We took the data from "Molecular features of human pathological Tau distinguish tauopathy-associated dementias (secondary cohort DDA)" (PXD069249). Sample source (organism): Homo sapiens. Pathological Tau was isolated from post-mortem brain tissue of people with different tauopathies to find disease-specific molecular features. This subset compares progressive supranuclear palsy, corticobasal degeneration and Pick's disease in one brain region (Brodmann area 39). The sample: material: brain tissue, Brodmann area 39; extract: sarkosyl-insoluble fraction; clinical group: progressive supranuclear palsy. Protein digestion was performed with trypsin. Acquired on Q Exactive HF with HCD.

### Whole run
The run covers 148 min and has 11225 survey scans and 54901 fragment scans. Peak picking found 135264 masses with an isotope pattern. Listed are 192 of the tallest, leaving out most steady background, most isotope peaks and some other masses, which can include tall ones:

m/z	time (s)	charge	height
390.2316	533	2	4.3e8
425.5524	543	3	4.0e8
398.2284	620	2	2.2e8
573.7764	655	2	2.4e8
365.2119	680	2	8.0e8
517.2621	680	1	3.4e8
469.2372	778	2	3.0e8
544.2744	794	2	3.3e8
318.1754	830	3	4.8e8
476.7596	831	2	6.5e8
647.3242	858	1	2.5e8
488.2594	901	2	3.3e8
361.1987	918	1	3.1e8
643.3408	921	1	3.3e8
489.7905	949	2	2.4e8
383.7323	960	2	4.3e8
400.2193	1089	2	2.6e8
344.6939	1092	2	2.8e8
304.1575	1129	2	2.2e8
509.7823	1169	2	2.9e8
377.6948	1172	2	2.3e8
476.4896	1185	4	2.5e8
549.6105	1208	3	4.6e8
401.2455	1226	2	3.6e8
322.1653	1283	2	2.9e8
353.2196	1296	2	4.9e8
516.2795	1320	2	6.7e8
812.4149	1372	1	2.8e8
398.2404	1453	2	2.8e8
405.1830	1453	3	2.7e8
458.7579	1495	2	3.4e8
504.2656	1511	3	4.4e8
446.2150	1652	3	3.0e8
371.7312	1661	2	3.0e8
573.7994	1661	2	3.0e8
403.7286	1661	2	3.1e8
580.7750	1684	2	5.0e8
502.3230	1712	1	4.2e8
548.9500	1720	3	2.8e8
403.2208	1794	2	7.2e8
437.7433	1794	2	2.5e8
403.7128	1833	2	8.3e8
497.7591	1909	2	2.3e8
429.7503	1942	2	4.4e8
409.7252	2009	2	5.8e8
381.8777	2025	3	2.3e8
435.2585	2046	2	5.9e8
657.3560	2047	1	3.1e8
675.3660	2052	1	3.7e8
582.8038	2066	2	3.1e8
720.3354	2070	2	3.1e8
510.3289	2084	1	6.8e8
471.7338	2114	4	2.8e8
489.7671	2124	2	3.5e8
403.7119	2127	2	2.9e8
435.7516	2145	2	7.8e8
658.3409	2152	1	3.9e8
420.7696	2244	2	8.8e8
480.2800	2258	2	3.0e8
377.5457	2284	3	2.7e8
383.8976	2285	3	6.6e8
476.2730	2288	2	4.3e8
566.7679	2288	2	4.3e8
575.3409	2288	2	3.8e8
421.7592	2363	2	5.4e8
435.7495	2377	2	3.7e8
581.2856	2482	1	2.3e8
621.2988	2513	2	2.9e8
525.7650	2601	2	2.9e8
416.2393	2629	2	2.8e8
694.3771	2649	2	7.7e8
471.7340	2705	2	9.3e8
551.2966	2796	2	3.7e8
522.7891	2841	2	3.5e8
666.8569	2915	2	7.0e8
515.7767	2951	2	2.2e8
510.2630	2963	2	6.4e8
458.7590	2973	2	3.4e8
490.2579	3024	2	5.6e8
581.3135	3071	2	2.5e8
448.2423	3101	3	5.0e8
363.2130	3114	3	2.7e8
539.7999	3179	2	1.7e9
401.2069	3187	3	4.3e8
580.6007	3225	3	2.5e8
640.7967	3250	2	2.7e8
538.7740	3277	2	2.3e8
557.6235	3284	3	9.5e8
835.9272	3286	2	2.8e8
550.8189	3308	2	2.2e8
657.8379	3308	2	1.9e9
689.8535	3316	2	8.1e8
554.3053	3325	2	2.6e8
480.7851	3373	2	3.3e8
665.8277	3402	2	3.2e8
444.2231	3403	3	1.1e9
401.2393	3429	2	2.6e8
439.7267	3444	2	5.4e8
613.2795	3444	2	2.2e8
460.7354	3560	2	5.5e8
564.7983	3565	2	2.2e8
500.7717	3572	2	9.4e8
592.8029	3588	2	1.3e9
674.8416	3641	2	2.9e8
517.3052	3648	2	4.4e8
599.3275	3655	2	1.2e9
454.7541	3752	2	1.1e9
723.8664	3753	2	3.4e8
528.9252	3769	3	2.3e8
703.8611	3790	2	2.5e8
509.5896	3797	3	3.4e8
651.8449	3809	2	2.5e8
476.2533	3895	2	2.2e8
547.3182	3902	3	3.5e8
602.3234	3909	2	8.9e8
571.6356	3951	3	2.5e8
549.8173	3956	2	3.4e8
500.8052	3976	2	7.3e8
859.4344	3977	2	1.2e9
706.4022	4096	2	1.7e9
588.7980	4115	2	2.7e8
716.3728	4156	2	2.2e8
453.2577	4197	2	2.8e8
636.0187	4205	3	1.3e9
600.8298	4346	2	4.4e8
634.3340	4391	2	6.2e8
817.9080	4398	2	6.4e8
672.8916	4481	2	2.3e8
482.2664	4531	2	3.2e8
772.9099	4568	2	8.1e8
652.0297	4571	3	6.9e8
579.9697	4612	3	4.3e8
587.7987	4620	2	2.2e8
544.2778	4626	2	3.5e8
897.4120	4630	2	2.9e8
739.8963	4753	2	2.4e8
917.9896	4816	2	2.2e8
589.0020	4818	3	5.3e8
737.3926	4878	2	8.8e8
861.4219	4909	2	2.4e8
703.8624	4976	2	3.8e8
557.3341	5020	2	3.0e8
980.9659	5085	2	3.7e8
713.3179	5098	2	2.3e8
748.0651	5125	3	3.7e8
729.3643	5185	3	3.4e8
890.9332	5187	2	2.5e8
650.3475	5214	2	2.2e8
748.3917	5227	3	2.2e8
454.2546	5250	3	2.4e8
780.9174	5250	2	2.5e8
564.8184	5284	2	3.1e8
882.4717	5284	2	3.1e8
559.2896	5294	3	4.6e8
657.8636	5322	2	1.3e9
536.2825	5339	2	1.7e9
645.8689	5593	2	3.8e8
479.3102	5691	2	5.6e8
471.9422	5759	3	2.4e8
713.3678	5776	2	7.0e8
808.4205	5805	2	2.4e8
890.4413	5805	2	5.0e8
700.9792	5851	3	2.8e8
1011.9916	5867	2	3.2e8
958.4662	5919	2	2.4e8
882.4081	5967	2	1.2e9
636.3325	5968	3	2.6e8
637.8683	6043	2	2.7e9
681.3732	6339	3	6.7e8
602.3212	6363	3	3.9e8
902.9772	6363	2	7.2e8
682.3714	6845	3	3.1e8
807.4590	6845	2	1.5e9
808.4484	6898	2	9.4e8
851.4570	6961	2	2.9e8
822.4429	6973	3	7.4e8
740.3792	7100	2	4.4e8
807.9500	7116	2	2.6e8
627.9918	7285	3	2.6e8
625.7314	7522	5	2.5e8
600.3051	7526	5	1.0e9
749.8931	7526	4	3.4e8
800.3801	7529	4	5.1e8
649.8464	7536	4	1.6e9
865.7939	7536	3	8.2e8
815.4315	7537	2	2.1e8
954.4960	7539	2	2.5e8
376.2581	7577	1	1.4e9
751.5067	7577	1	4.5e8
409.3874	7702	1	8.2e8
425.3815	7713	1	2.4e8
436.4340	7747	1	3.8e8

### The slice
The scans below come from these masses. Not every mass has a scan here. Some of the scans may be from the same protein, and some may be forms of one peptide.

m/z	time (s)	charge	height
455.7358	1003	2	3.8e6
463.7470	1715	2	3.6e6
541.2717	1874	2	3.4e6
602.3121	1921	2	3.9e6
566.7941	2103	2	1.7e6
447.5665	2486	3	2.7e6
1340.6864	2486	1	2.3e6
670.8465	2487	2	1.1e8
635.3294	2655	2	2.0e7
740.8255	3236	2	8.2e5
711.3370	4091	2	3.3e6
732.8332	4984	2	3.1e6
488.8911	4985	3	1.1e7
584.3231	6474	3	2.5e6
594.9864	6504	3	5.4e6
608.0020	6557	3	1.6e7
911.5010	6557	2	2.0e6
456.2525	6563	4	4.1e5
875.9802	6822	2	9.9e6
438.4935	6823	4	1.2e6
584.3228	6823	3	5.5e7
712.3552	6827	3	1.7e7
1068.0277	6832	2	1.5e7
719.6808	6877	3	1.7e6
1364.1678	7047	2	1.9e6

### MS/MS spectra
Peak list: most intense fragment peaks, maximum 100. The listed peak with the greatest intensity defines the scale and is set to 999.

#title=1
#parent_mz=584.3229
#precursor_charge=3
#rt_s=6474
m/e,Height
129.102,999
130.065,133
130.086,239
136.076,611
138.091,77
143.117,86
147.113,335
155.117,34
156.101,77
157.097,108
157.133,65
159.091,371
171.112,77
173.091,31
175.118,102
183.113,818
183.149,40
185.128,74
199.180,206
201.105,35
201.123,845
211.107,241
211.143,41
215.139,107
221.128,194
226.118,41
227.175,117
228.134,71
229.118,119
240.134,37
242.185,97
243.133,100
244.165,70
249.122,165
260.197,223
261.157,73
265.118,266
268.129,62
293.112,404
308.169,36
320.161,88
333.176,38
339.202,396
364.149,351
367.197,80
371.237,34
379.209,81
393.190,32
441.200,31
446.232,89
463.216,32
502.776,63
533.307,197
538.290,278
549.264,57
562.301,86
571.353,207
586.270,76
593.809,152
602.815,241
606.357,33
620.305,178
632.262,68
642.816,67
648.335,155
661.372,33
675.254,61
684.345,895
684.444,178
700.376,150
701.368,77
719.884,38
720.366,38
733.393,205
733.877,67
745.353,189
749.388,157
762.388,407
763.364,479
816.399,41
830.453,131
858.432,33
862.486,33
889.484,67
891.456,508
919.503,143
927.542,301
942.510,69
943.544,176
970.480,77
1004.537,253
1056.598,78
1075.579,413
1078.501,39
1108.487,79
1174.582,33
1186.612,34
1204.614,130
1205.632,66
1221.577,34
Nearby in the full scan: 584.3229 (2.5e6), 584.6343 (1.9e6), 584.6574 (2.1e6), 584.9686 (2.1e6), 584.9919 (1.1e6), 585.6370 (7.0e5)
Leading candidate: VAHALAEGLGVIACIGEK
Probability: 90%
Source protein: Triosephosphate isomerase (TPI1, P60174)
Fragment matches:
m/z 129.102: y1-H2O
m/z 130.086: y1-NH3
m/z 143.117: a2
m/z 147.113: y1
m/z 171.112: b2
m/z 308.169: b3
m/z 333.176: y3
m/z 367.197: y7^2
m/z 379.209: b4
m/z 549.264: y5
m/z 620.305: y6
m/z 733.393: y7
m/z 749.388: b8
m/z 862.486: b9
m/z 889.484: y9
m/z 919.503: b10
Likely also present: EVGVYEALKDDSWLK/3 at m/z 584.63, with b2 229.118, y2 260.197, y4 533.307, y5 648.335, y6 763.364, y7 891.456, y8 1004.537, y9 1075.579, y10 1204.614

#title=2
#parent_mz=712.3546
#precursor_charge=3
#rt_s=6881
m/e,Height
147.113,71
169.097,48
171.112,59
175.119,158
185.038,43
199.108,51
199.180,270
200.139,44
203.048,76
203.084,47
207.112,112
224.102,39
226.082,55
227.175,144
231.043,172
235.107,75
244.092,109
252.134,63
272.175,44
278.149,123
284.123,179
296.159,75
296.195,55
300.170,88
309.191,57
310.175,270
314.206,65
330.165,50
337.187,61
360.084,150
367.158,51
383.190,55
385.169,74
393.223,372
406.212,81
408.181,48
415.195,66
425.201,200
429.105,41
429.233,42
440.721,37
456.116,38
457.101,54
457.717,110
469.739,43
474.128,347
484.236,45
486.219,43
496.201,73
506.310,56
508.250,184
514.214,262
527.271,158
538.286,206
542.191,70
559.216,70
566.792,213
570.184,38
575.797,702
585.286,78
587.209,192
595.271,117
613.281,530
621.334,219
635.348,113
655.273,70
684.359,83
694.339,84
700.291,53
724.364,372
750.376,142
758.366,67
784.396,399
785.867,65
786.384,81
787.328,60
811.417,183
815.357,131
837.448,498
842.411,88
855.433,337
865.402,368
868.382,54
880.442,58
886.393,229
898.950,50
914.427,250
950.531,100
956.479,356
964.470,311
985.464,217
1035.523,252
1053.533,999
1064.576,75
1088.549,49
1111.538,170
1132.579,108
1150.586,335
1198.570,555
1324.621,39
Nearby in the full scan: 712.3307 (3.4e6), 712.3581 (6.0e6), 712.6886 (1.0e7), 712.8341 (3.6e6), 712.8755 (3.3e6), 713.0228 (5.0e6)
Leading candidate: VPADTEVVCAPPTAYIDFAR
Probability: 99%
Source protein: Triosephosphate isomerase (TPI1, P60174)
Fragment matches:
m/z 169.097: int PA
m/z 171.112: int PT-CO
m/z 175.119: y1
m/z 199.108: int PT
m/z 203.084: int VC
m/z 207.112: int AY-CO
m/z 235.107: int AY
m/z 278.149: int PPT-H2O
m/z 284.123: int PAD
m/z 296.159: int PPT
m/z 330.165: int TEV
m/z 383.190: b4
m/z 385.169: int PADT
m/z 393.223: y3
m/z 429.233: int TEVV
m/z 469.739: y8-H2O^2
m/z 484.236: b5
m/z 508.250: y4
m/z 514.214: int PADTE
m/z 527.271: y9^2
m/z 566.792: y10-H2O^2
m/z 575.797: y10^2
m/z 585.286: a6
m/z 595.271: b6-H2O
m/z 613.281: b6
m/z 621.334: y5
m/z 694.339: b7-H2O
m/z 784.396: y6
m/z 811.417: b8
m/z 855.433: y7
m/z 914.427: b9
m/z 956.479: y8
m/z 985.464: b10
m/z 1035.523: y9-H2O
m/z 1053.533: y9
m/z 1132.579: y10-H2O
m/z 1150.586: y10
m/z 1324.621: y12

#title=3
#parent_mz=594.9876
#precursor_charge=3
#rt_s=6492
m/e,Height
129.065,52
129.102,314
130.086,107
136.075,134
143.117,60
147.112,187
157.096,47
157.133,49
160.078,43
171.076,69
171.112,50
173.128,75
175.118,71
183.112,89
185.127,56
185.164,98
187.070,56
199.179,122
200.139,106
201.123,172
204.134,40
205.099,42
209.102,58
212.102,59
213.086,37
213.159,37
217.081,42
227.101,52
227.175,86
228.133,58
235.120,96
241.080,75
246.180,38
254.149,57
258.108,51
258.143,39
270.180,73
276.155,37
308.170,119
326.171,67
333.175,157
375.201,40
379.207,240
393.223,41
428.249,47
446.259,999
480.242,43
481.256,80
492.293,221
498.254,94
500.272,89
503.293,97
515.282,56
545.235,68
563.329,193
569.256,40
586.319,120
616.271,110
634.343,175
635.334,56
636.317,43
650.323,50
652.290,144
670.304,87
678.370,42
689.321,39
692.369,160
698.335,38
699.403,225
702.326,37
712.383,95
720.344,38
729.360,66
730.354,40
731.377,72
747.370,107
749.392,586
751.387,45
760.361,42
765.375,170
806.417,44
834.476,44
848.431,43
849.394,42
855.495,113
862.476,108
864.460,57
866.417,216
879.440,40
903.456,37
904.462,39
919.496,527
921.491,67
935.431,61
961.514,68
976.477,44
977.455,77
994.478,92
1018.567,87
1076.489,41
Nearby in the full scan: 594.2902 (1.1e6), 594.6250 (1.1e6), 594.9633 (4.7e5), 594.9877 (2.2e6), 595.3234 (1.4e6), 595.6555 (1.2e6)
Against scan 1, this peptide measures about 31.99 Da heavier. The peaks in common include that scan's b2, b3, b4, b8, b9, b10, y1 and y3. Moved by the same mass: that scan's y6 to 652.290, y7 to 765.375.
Leading candidate: VAHALAEGLGVIAC(diox)IGEK
Probability: 90%
Source protein: Triosephosphate isomerase (TPI1, P60174)
Fragment matches:
m/z 129.102: y1-H2O
m/z 130.086: y1-NH3
m/z 143.117: a2
m/z 147.112: y1
m/z 157.096: int GV
m/z 157.133: int AL-CO
m/z 171.112: b2
m/z 185.127: int AL
m/z 185.164: int VI-CO
m/z 187.070: int EG
m/z 209.102: int AH
m/z 213.159: int VI
m/z 228.133: int GLG
m/z 258.108: int AEG
m/z 258.143: y2-H2O
m/z 270.180: int LGV
m/z 276.155: y2
m/z 308.170: b3
m/z 333.175: y3
m/z 375.201: b8^2
m/z 379.207: b4
m/z 393.223: int AHAL
m/z 428.249: y4-H2O
m/z 446.259: y4
m/z 492.293: b5
m/z 563.329: b6
m/z 652.290: y6
m/z 692.369: b7
m/z 731.377: b8-H2O
m/z 747.370: y7-H2O
m/z 749.392: b8
m/z 765.375: y7
m/z 834.476: a9
m/z 862.476: b9
m/z 903.456: y9-H2O
m/z 904.462: y9-H2O 13C
m/z 919.496: b10
m/z 1018.567: b11

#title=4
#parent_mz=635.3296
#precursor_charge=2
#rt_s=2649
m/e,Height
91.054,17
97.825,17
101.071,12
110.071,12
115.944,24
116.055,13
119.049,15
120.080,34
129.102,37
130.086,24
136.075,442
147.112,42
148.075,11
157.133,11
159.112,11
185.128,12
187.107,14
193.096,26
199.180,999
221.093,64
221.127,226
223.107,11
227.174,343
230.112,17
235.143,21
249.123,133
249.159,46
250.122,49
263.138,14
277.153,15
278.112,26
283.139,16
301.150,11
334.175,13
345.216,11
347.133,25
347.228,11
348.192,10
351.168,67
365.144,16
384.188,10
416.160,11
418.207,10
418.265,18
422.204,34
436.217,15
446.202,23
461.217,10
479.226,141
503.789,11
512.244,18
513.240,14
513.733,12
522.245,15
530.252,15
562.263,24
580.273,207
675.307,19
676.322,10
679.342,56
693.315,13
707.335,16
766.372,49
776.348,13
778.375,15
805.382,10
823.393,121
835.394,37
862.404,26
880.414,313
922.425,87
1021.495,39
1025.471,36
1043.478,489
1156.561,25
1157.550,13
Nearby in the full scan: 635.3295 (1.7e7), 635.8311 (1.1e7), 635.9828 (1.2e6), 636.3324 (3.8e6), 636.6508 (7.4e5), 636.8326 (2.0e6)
Leading candidate: IIYGGSVTGATCK
Probability: 99%
Source protein: Triosephosphate isomerase (TPI1, P60174)
Fragment matches:
m/z 129.102: y1-H2O
m/z 130.086: y1-NH3
m/z 136.075: Y immonium
m/z 147.112: y1
m/z 159.112: int SV-CO
m/z 187.107: int SV
m/z 193.096: int YG-CO
m/z 199.180: a2
m/z 221.093: int YG
m/z 227.174: b2
m/z 230.112: int TGA
m/z 249.159: int IY-CO
m/z 250.122: y2
m/z 277.153: int IY
m/z 278.112: int YGG
m/z 301.150: int GGSV
m/z 334.175: int IYG
m/z 351.168: y3
m/z 365.144: int YGGS
m/z 422.204: y4
m/z 461.217: y5-H2O
m/z 479.226: y5
m/z 513.240: y11-H2O^2
m/z 513.733: y11-NH3^2
m/z 522.245: y11^2
m/z 562.263: y6-H2O
m/z 580.273: y6
m/z 679.342: y7
m/z 766.372: y8
m/z 805.382: y9-H2O
m/z 823.393: y9
m/z 862.404: y10-H2O
m/z 880.414: y10
m/z 1025.471: y11-H2O
m/z 1043.478: y11
m/z 1156.561: y12

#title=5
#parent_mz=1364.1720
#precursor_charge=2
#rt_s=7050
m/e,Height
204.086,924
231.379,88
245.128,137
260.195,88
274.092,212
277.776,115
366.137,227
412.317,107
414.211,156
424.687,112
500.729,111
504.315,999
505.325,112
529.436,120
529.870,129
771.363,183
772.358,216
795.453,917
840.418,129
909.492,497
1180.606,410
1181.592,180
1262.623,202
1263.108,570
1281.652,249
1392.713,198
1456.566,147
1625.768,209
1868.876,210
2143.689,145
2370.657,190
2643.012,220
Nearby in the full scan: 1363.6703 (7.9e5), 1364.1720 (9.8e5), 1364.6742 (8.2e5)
Leading candidate: no confident match

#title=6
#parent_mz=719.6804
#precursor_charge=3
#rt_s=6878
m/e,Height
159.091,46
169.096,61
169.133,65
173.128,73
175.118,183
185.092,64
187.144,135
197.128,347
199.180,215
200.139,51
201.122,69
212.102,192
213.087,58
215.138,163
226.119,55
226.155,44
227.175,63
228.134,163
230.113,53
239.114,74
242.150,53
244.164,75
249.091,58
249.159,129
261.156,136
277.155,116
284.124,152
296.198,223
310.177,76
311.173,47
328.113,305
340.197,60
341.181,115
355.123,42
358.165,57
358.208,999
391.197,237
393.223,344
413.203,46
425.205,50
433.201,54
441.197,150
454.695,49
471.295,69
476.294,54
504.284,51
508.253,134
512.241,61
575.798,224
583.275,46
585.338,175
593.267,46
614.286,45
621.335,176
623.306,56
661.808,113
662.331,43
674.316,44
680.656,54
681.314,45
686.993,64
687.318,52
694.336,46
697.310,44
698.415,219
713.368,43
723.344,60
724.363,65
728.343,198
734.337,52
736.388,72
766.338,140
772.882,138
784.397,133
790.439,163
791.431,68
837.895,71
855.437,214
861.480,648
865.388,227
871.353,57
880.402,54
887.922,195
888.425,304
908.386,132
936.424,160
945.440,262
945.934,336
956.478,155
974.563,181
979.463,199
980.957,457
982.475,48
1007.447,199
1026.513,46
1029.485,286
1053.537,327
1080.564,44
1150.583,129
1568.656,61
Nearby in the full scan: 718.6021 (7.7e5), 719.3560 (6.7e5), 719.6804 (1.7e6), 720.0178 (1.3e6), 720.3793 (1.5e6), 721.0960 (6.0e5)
Compared with scan 2, the neutral mass is about 21.98 Da heavier. The peaks in common include scan 2's y4, y5, y6, y7, y8, y9, y10 and y10^2. Moved by the same mass: scan 2's b10 to 1007.447.
Leading candidate: VPADTEVVCAPPTAYIDFAR and a sodium ion in place of a proton (+21.982 Da), position not fixed by the fragments
Probability: 90%
Source protein: Triosephosphate isomerase (TPI1, P60174)
Fragment matches:
m/z 169.133: a2
m/z 175.118: y1
m/z 197.128: b2
m/z 284.124: int PAD
m/z 311.173: y5^2
m/z 393.223: y3
m/z 508.253: y4
m/z 575.798: y10^2
m/z 621.335: y5
m/z 734.337: b7
m/z 784.397: y6
m/z 855.437: y7
m/z 887.922: y16^2
m/z 888.425: y16^2 13C
m/z 945.440: y17^2
m/z 945.934: y17^2 13C
m/z 956.478: y8
m/z 980.957: y18^2
m/z 1007.447: b10
m/z 1029.485: y19^2
m/z 1053.537: y9
m/z 1150.583: y10

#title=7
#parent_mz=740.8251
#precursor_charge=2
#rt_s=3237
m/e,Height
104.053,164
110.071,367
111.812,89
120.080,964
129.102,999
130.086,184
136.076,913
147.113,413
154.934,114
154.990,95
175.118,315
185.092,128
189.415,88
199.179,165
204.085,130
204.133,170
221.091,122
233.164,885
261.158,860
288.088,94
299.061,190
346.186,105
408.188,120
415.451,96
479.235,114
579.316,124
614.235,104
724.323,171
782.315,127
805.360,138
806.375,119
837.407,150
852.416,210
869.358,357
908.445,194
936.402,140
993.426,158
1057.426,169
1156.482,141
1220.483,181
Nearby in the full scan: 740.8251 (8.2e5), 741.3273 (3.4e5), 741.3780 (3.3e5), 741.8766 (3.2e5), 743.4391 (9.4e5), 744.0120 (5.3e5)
Leading candidate: LFYGMSSDTAM(ox)NK
Probability: 99%
Source protein: GMP reductase 1 (GMPR, P36959)
Fragment matches:
m/z 104.053: M immonium
m/z 120.080: F immonium
m/z 129.102: y1-H2O
m/z 130.086: y1-NH3
m/z 136.076: Y immonium
m/z 147.113: y1
m/z 221.091: int YG
m/z 233.164: a2
m/z 261.158: b2
m/z 408.188: y3
m/z 479.235: y4
m/z 782.315: y7
m/z 805.360: y8-CH4SO
m/z 869.358: y8
m/z 936.402: y9-CH4SO
m/z 993.426: y10-CH4SO
m/z 1057.426: y10
m/z 1156.482: y11-CH4SO
m/z 1220.483: b11

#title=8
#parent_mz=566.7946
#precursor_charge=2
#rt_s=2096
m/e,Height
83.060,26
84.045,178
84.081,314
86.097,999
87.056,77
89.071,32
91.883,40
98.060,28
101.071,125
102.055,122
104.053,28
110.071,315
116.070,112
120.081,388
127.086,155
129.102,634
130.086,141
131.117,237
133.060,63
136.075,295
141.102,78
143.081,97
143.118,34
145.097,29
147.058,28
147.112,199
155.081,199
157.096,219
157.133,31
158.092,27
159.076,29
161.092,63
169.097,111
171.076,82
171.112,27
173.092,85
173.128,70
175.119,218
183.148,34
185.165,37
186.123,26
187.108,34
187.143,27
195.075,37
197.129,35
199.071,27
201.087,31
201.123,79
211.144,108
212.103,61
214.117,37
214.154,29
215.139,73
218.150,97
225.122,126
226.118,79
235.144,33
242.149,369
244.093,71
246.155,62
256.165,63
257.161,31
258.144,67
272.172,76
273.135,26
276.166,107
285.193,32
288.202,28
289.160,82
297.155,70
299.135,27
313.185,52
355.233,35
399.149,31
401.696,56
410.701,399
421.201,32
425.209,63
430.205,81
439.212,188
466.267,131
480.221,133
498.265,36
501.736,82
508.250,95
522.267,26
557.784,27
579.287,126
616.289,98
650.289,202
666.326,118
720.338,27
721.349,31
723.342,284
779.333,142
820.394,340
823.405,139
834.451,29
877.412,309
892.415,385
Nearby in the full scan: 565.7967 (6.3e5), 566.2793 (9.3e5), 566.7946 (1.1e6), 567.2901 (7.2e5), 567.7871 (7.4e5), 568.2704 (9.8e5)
Leading candidate: VGVGPGSVCTTR
Probability: 99%
Source protein: GMP reductase 1 (GMPR, P36959)
Fragment matches:
m/z 129.102: a2
m/z 157.096: b2
m/z 158.092: y1-NH3
m/z 175.119: y1
m/z 212.103: int GPG
m/z 214.117: int GVG
m/z 256.165: b3
m/z 276.166: y2
m/z 285.193: a4
m/z 299.135: int GPGS
m/z 313.185: b4
m/z 401.696: y8-H2O^2
m/z 410.701: y8^2
m/z 430.205: y9-H2O^2
m/z 439.212: y9^2
m/z 480.221: y4
m/z 508.250: y11-H2O^2
m/z 557.784: precursor-H2O^2
m/z 579.287: y5
m/z 666.326: y6
m/z 723.342: y7
m/z 820.394: y8
m/z 877.412: y9

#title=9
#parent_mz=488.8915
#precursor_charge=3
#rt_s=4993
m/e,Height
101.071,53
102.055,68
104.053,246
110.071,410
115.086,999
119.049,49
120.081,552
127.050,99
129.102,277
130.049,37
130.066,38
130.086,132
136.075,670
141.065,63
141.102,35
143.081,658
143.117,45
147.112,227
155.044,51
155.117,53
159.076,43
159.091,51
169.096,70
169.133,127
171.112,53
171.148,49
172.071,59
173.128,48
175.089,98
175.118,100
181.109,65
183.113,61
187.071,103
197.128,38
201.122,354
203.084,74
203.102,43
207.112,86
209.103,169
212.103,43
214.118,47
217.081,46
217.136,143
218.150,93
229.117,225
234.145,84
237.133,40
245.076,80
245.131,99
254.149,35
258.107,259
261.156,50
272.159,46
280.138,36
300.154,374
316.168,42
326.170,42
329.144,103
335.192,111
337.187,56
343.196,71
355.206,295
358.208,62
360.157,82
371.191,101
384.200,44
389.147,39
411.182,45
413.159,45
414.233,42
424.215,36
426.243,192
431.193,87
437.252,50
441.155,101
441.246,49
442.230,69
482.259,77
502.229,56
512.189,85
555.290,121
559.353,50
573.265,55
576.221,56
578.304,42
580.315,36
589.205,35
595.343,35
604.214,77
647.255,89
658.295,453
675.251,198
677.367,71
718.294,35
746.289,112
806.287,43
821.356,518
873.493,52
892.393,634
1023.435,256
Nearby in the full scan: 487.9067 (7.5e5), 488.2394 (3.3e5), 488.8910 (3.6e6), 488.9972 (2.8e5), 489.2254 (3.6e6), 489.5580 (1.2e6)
Leading candidate: AAADLMAYCEAHAK
Probability: 99%
Source protein: Guanine nucleotide-binding protein G(I)/G(S)/G(O) subunit gamma-2 (GNG2, P59768)
Fragment matches:
m/z 102.055: E immonium
m/z 104.053: M immonium
m/z 110.071: H immonium
m/z 115.086: a2
m/z 129.102: y1-H2O
m/z 130.086: y1-NH3
m/z 136.075: Y immonium
m/z 143.081: b2
m/z 147.112: y1
m/z 159.076: int AD-CO
m/z 175.089: int MA-CO
m/z 181.109: int AH-CO
m/z 187.071: int AD
m/z 201.122: y2-NH3
m/z 203.084: int MA
m/z 209.103: int AH
m/z 214.118: b3
m/z 217.136: int LM-CO
m/z 218.150: y2
m/z 229.117: int DL
m/z 245.131: int LM
m/z 258.107: int AAD
m/z 280.138: int AHA
m/z 300.154: int ADL
m/z 316.168: int LMA
m/z 329.144: b4
m/z 355.206: y3
m/z 360.157: int DLM
m/z 371.191: int AADL
m/z 411.182: y7^2
m/z 414.233: a5
m/z 424.215: b5-H2O
m/z 426.243: y4
m/z 431.193: int ADLM
m/z 441.155: int CEAH
m/z 442.230: b5
m/z 555.290: y5
m/z 573.265: b6
m/z 658.295: y6
m/z 821.356: y7
m/z 892.393: y8
m/z 1023.435: y9

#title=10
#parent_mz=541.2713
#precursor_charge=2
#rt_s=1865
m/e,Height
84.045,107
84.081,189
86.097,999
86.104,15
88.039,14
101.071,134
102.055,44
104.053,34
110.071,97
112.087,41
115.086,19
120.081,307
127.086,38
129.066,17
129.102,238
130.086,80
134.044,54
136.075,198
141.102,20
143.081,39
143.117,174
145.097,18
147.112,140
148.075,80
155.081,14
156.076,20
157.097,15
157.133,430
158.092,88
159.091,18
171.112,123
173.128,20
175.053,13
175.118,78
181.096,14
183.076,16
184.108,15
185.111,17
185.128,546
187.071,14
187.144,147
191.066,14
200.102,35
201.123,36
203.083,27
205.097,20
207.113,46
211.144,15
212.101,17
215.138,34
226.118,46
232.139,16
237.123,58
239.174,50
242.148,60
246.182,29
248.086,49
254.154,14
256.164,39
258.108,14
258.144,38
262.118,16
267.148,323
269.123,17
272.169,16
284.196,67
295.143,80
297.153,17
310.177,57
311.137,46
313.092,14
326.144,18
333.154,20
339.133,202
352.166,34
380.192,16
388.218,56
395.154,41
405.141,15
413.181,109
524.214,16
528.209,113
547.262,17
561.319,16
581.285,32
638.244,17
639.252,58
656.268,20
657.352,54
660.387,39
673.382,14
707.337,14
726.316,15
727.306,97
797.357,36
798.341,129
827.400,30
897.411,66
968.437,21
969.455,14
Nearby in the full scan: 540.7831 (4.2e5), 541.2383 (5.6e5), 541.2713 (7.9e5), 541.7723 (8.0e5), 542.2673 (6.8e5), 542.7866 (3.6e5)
Leading candidate: IAVAAQN(deam)CYK
Probability: 99%
Source protein: Triosephosphate isomerase (TPI1, P60174)
Fragment matches:
m/z 84.045: Q-NH3 immonium
m/z 84.081: K-NH3 immonium
m/z 86.097: L/I immonium
m/z 101.071: Q immonium
m/z 115.086: int AA-CO
m/z 129.102: y1-H2O
m/z 130.086: y1-NH3
m/z 136.075: Y immonium
m/z 143.081: int AA
m/z 143.117: int AV-CO
m/z 147.112: y1
m/z 157.133: a2
m/z 171.112: int AV
m/z 185.128: b2
m/z 200.102: int AQ
m/z 242.148: int AVA
m/z 284.196: b3
m/z 310.177: y2
m/z 413.181: y3
m/z 528.209: y4
m/z 656.268: y5
m/z 727.306: y6
m/z 798.341: y7
m/z 897.411: y8

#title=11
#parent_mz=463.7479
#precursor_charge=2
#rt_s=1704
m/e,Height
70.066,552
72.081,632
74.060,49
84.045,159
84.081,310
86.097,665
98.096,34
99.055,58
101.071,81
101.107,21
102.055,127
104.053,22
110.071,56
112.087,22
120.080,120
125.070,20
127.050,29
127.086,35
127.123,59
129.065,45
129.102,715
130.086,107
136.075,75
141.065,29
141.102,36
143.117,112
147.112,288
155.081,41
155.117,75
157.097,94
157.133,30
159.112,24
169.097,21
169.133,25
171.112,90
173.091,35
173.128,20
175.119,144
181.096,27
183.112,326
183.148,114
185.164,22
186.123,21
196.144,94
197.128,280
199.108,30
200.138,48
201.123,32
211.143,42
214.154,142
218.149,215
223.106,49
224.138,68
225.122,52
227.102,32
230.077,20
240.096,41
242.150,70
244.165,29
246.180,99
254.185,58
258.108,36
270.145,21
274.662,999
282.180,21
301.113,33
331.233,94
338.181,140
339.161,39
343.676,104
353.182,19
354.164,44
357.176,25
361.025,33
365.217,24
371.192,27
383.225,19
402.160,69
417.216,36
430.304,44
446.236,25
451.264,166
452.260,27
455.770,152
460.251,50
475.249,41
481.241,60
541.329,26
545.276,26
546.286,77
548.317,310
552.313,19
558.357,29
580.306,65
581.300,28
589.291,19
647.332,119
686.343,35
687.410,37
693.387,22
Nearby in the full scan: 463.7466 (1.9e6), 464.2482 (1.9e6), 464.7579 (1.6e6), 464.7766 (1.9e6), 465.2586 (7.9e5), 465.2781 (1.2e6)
Leading candidate: TVHEELAK
Probability: 35%
Source protein: Dedicator of cytokinesis protein 10 (DOCK10, Q96BY6), if the peptide is right
Fragment matches:
m/z 72.081: V immonium
m/z 74.060: a1
m/z 84.045: E-H2O immonium
m/z 84.081: K-NH3 immonium
m/z 86.097: L/I immonium
m/z 101.107: K immonium
m/z 102.055: E immonium
m/z 110.071: H immonium
m/z 129.102: y1-H2O
m/z 130.086: y1-NH3
m/z 147.112: y1
m/z 173.128: a2
m/z 183.112: b2-H2O
m/z 200.138: y2-H2O
m/z 201.123: b2
m/z 218.149: y2
m/z 331.233: y3
m/z 338.181: b3

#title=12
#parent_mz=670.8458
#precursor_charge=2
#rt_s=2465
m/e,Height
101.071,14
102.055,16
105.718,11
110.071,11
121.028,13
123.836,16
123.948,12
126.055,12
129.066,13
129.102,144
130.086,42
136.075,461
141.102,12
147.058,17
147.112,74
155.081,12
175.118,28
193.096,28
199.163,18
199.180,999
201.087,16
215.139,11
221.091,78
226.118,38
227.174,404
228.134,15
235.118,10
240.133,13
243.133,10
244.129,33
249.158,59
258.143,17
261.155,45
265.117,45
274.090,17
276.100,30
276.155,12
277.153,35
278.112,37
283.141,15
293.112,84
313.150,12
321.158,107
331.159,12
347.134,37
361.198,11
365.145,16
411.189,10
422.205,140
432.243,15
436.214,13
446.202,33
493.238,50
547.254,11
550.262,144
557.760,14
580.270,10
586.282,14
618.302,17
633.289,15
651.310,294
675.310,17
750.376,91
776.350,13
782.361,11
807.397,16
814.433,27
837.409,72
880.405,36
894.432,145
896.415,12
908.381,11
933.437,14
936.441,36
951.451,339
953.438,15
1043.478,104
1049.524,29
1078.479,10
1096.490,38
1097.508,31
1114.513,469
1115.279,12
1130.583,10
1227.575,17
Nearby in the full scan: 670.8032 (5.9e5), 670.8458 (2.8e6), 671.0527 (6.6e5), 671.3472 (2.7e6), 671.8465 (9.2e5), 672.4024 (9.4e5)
Against scan 4, this peptide measures about 71.03 Da heavier. Recurring here: scan 4's b2 and y1. Moved by the same mass: scan 4's y2 to 321.158, y3 to 422.205, y4 to 493.238, y5 to 550.262, y6 to 651.310.
Leading candidate: IIYGGSVTGATC(pam)K
Probability: 90%
Source protein: Triosephosphate isomerase (TPI1, P60174)
Fragment matches:
m/z 101.071: int GA-CO
m/z 129.066: int GA
m/z 129.102: y1-H2O
m/z 130.086: y1-NH3
m/z 136.075: Y immonium
m/z 147.112: y1
m/z 193.096: int YG-CO
m/z 199.180: a2
m/z 221.091: int YG
m/z 226.118: int GSV-H2O
m/z 227.174: b2
m/z 240.133: int VTG-H2O
m/z 244.129: int GSV
m/z 249.158: int IY-CO
m/z 258.143: int VTG
m/z 276.100: int TC(pam)
m/z 277.153: int IY
m/z 278.112: int YGG
m/z 321.158: y2
m/z 331.159: int TGAT
m/z 347.134: int ATC(pam)
m/z 365.145: int YGGS
m/z 422.205: y3
m/z 493.238: y4
m/z 550.262: y5
m/z 557.760: y11^2
m/z 651.310: y6
m/z 750.376: y7
m/z 837.409: y8
m/z 894.432: y9
m/z 933.437: y10-H2O
m/z 951.451: y10
m/z 1114.513: y11

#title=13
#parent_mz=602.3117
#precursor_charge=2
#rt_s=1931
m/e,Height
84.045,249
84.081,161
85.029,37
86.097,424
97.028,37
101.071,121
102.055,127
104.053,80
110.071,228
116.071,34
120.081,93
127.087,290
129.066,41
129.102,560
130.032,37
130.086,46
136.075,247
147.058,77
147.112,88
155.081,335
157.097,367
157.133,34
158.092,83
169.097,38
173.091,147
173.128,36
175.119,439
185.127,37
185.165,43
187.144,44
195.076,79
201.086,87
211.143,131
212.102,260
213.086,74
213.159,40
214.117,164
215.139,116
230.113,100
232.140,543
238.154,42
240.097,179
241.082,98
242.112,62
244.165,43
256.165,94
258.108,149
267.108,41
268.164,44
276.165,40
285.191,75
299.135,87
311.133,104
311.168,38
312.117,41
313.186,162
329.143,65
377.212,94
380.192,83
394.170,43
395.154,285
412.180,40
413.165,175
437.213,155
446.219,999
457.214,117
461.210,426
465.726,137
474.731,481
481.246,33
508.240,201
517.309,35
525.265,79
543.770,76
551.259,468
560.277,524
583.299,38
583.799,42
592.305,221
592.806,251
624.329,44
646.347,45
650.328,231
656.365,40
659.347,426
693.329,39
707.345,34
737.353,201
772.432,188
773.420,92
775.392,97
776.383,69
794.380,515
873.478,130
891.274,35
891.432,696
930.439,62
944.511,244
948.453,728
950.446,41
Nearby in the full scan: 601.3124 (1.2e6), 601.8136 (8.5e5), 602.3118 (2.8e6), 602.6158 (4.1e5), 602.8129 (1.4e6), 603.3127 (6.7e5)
Against scan 8, the neutral mass is about 71.03 Da heavier. Recurring here: scan 8's b2, b3, b4, y1 and y2. Moved by the same mass: that scan's y4 to 551.259, y5 to 650.328, y6 to 737.353, y7 to 794.380, y8 to 891.432.
Leading candidate: VGVGPGSVC(pam)TTR
Probability: 90%
Source protein: GMP reductase 1 (GMPR, P36959)
Fragment matches:
m/z 127.087: int GP-CO
m/z 129.102: a2
m/z 155.081: int GP
m/z 157.097: b2
m/z 158.092: y1-NH3
m/z 175.119: y1
m/z 212.102: int GPG
m/z 214.117: int GVG
m/z 238.154: b3-H2O
m/z 242.112: int PGS
m/z 256.165: b3
m/z 276.165: y2
m/z 285.191: a4
m/z 299.135: int GPGS
m/z 311.168: int GVGP
m/z 313.186: b4
m/z 377.212: y3
m/z 437.213: y8-H2O^2
m/z 446.219: y8^2
m/z 465.726: y9-H2O^2
m/z 474.731: y9^2
m/z 543.770: y11-H2O^2
m/z 551.259: y4
m/z 650.328: y5
m/z 737.353: y6
m/z 794.380: y7
m/z 891.432: y8
m/z 930.439: y9-H2O
m/z 948.453: y9

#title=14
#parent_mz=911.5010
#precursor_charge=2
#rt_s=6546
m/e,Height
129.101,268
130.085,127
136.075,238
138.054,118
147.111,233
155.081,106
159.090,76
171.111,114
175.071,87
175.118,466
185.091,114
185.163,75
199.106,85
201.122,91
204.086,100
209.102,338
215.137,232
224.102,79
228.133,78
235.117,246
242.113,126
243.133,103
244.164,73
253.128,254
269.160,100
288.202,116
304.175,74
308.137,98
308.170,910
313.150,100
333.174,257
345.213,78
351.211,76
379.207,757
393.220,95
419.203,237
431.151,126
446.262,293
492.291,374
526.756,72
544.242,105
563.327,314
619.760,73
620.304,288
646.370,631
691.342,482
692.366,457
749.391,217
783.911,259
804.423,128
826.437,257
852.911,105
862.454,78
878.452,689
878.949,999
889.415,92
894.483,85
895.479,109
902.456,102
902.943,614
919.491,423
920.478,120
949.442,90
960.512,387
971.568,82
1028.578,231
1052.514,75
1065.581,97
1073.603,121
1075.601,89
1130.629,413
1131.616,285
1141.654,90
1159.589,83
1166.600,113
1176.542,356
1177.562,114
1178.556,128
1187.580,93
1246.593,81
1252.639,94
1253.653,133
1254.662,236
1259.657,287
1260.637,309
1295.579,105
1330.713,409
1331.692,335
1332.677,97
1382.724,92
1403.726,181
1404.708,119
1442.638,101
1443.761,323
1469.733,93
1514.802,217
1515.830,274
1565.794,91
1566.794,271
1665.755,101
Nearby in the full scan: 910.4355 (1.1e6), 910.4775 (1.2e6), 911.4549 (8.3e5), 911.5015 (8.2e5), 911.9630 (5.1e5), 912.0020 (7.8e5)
Against scan 1, this peptide measures about 71.04 Da heavier. Shared peaks include scan 1's b2, b3, b4, b8, b10, y1 and y3. Moved by the same mass: that scan's y5 to 620.304, y6 to 691.342, y7 to 804.423, y9 to 960.512.
Leading candidate: VAHALAEGLGVIAC(pam)IGEK
Probability: 90%
Source protein: Triosephosphate isomerase (TPI1, P60174)
Fragment matches:
m/z 129.101: y1-H2O
m/z 130.085: y1-NH3
m/z 147.111: y1
m/z 171.111: b2
m/z 228.133: int GLG
m/z 308.170: b3
m/z 333.174: y3
m/z 351.211: a4
m/z 379.207: b4
m/z 393.220: int AHAL
m/z 446.262: y4
m/z 492.291: b5
m/z 563.327: b6
m/z 620.304: y5
m/z 691.342: y6
m/z 692.366: b7
m/z 749.391: b8
m/z 804.423: y7
m/z 826.437: y16^2
m/z 919.491: b10
m/z 960.512: y9
m/z 1073.603: y10
m/z 1130.629: y11
m/z 1259.657: y12
m/z 1330.713: y13
m/z 1443.761: y14
m/z 1514.802: y15

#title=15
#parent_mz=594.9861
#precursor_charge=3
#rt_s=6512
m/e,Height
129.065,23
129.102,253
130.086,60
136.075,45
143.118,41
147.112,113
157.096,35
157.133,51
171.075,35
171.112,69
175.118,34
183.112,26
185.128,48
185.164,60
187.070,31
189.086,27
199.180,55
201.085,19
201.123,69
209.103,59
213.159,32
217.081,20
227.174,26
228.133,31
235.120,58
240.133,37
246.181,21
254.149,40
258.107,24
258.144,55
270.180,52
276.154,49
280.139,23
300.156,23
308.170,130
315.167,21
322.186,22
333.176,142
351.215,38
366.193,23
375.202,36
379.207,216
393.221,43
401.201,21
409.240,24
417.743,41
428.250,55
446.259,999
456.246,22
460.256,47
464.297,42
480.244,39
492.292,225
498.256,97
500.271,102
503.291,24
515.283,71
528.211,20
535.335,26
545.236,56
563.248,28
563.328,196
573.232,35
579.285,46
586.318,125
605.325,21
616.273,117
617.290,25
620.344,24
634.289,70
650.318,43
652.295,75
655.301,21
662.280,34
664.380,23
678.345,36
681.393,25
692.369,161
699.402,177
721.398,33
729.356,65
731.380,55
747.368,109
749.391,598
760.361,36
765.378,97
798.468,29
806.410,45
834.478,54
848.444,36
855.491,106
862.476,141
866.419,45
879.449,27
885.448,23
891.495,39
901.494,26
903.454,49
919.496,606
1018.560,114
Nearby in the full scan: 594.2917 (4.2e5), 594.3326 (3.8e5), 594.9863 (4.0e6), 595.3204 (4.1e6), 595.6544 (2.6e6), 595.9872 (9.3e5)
The same precursor as scan 3 and at about the same time. The peaks in common include scan 3's b10, b11, y1, y2, y3, y4, y6 and y7.
Leading candidate: VAHALAEGLGVIAC(diox)IGEK
Probability: 90%
Source protein: Triosephosphate isomerase (TPI1, P60174)
Fragment matches:
m/z 129.102: y1-H2O
m/z 130.086: y1-NH3
m/z 143.118: a2
m/z 147.112: y1
m/z 157.096: int GV
m/z 157.133: int AL-CO
m/z 171.112: b2
m/z 185.128: int AL
m/z 185.164: int VI-CO
m/z 187.070: int EG
m/z 201.085: int AE
m/z 209.103: int AH
m/z 213.159: int VI
m/z 228.133: int GLG
m/z 258.107: int AEG
m/z 258.144: y2-H2O
m/z 270.180: int LGV
m/z 276.154: y2
m/z 280.139: int AHA
m/z 300.156: int EGL
m/z 308.170: b3
m/z 315.167: y3-H2O
m/z 322.186: int HAL
m/z 333.176: y3
m/z 351.215: a4
m/z 366.193: b8-H2O^2
m/z 375.202: b8^2
m/z 379.207: b4
m/z 393.221: int AHAL
m/z 428.250: y4-H2O
m/z 446.259: y4
m/z 460.256: b10^2
m/z 464.297: a5
m/z 492.292: b5
m/z 535.335: a6
m/z 563.248: y5-H2O
m/z 563.328: b6
m/z 634.289: y6-H2O
m/z 652.295: y6
m/z 664.380: a7
m/z 692.369: b7
m/z 721.398: a8
m/z 731.380: b8-H2O
m/z 747.368: y7-H2O
m/z 749.391: b8
m/z 765.378: y7
m/z 834.478: a9
m/z 862.476: b9
m/z 891.495: a10
m/z 901.494: b10-H2O
m/z 903.454: y9-H2O
m/z 919.496: b10
m/z 1018.560: b11

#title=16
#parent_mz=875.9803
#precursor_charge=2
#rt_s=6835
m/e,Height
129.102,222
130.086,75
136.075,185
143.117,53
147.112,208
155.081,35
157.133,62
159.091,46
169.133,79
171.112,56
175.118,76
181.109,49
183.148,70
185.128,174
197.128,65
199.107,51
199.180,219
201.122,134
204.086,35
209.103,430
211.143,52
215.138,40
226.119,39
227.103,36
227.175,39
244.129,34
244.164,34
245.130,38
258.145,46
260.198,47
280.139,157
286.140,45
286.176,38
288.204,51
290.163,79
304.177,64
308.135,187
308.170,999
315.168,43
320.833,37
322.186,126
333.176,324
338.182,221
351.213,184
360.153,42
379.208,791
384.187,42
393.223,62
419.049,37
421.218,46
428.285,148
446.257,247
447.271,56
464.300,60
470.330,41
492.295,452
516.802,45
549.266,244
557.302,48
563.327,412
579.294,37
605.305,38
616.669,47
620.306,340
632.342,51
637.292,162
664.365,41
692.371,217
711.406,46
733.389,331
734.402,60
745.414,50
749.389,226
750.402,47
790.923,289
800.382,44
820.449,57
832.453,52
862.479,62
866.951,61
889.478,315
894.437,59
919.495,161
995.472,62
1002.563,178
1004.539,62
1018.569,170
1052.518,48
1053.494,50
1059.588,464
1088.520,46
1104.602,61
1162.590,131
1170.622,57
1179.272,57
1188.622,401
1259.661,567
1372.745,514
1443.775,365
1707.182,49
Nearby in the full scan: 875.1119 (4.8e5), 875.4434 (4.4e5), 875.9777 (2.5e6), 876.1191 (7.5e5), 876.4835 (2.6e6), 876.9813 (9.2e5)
The same neutral mass as scan 1, at another charge, but 6 min later. Shared peaks include scan 1's b9, b10, y1, y3, y5, y6, y7 and y9.
Leading candidate: VAHALAEGLGVIACIGEK
Probability: 99%
Source protein: Triosephosphate isomerase (TPI1, P60174)
Fragment matches:
m/z 129.102: y1-H2O
m/z 130.086: y1-NH3
m/z 143.117: a2
m/z 147.112: y1
m/z 157.133: int AL-CO
m/z 171.112: b2
m/z 181.109: int AH-CO
m/z 185.128: int AL
m/z 209.103: int AH
m/z 258.145: y2-H2O
m/z 280.139: int AHA
m/z 290.163: b3-H2O
m/z 308.170: b3
m/z 315.168: y3-H2O
m/z 322.186: int HAL
m/z 333.176: y3
m/z 351.213: a4
m/z 379.208: b4
m/z 393.223: int AHAL
m/z 446.257: y4
m/z 464.300: a5
m/z 492.295: b5
m/z 549.266: y5
m/z 563.327: b6
m/z 620.306: y6
m/z 692.371: b7
m/z 733.389: y7
m/z 749.389: b8
m/z 790.923: y16^2
m/z 832.453: y8
m/z 862.479: b9
m/z 889.478: y9
m/z 919.495: b10
m/z 1002.563: y10
m/z 1018.569: b11
m/z 1059.588: y11
m/z 1170.622: y12-H2O
m/z 1188.622: y12
m/z 1259.661: y13
m/z 1372.745: y14
m/z 1443.775: y15

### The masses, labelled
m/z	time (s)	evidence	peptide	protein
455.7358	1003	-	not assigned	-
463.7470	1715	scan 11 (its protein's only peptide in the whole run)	TVHEELAK (only a guess)	DOCK10, if the peptide is right (rests on one peptide)
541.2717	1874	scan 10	IAVAAQN(deam)CYK	TPI1
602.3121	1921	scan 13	VGVGPGSVC(pam)TTR	GMPR
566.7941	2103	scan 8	VGVGPGSVCTTR	GMPR
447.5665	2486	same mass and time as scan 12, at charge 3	IIYGGSVTGATC(pam)K	TPI1
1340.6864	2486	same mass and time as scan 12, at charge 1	IIYGGSVTGATC(pam)K	TPI1
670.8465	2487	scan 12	IIYGGSVTGATC(pam)K	TPI1
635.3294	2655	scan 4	IIYGGSVTGATCK	TPI1
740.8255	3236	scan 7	LFYGMSSDTAM(ox)NK	GMPR
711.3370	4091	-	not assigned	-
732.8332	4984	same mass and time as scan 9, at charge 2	AAADLMAYCEAHAK	GNG2
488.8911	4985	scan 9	AAADLMAYCEAHAK	GNG2
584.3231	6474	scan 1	VAHALAEGLGVIACIGEK	TPI1
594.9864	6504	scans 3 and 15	VAHALAEGLGVIAC(diox)IGEK	TPI1
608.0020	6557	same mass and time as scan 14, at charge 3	VAHALAEGLGVIAC(pam)IGEK	TPI1
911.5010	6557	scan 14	VAHALAEGLGVIAC(pam)IGEK	TPI1
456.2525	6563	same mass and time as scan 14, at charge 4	VAHALAEGLGVIAC(pam)IGEK	TPI1
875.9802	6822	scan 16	VAHALAEGLGVIACIGEK	TPI1
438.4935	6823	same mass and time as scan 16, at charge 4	VAHALAEGLGVIACIGEK	TPI1
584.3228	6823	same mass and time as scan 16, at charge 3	VAHALAEGLGVIACIGEK	TPI1
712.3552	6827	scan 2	VPADTEVVCAPPTAYIDFAR	TPI1
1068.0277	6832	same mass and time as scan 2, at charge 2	VPADTEVVCAPPTAYIDFAR	TPI1
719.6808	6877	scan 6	VPADTEVVCAPPTAYIDFAR plus a sodium ion in place of a proton (+21.982 Da), site not determined	TPI1
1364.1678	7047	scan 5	not assigned	-

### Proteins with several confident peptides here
- Scans 1, 2, 3, 4, 6, 10, 12, 14, 15 and 16: 4 peptides of Triosephosphate isomerase (TPI1, P60174). These scans cover residues 34-53, 60-69, 114-131 and 207-219 of its 249 residues.
- Scans 7, 8 and 13: 2 peptides of GMP reductase 1 (GMPR, P36959). These scans cover residues 178-189 and 265-277 of its 345 residues.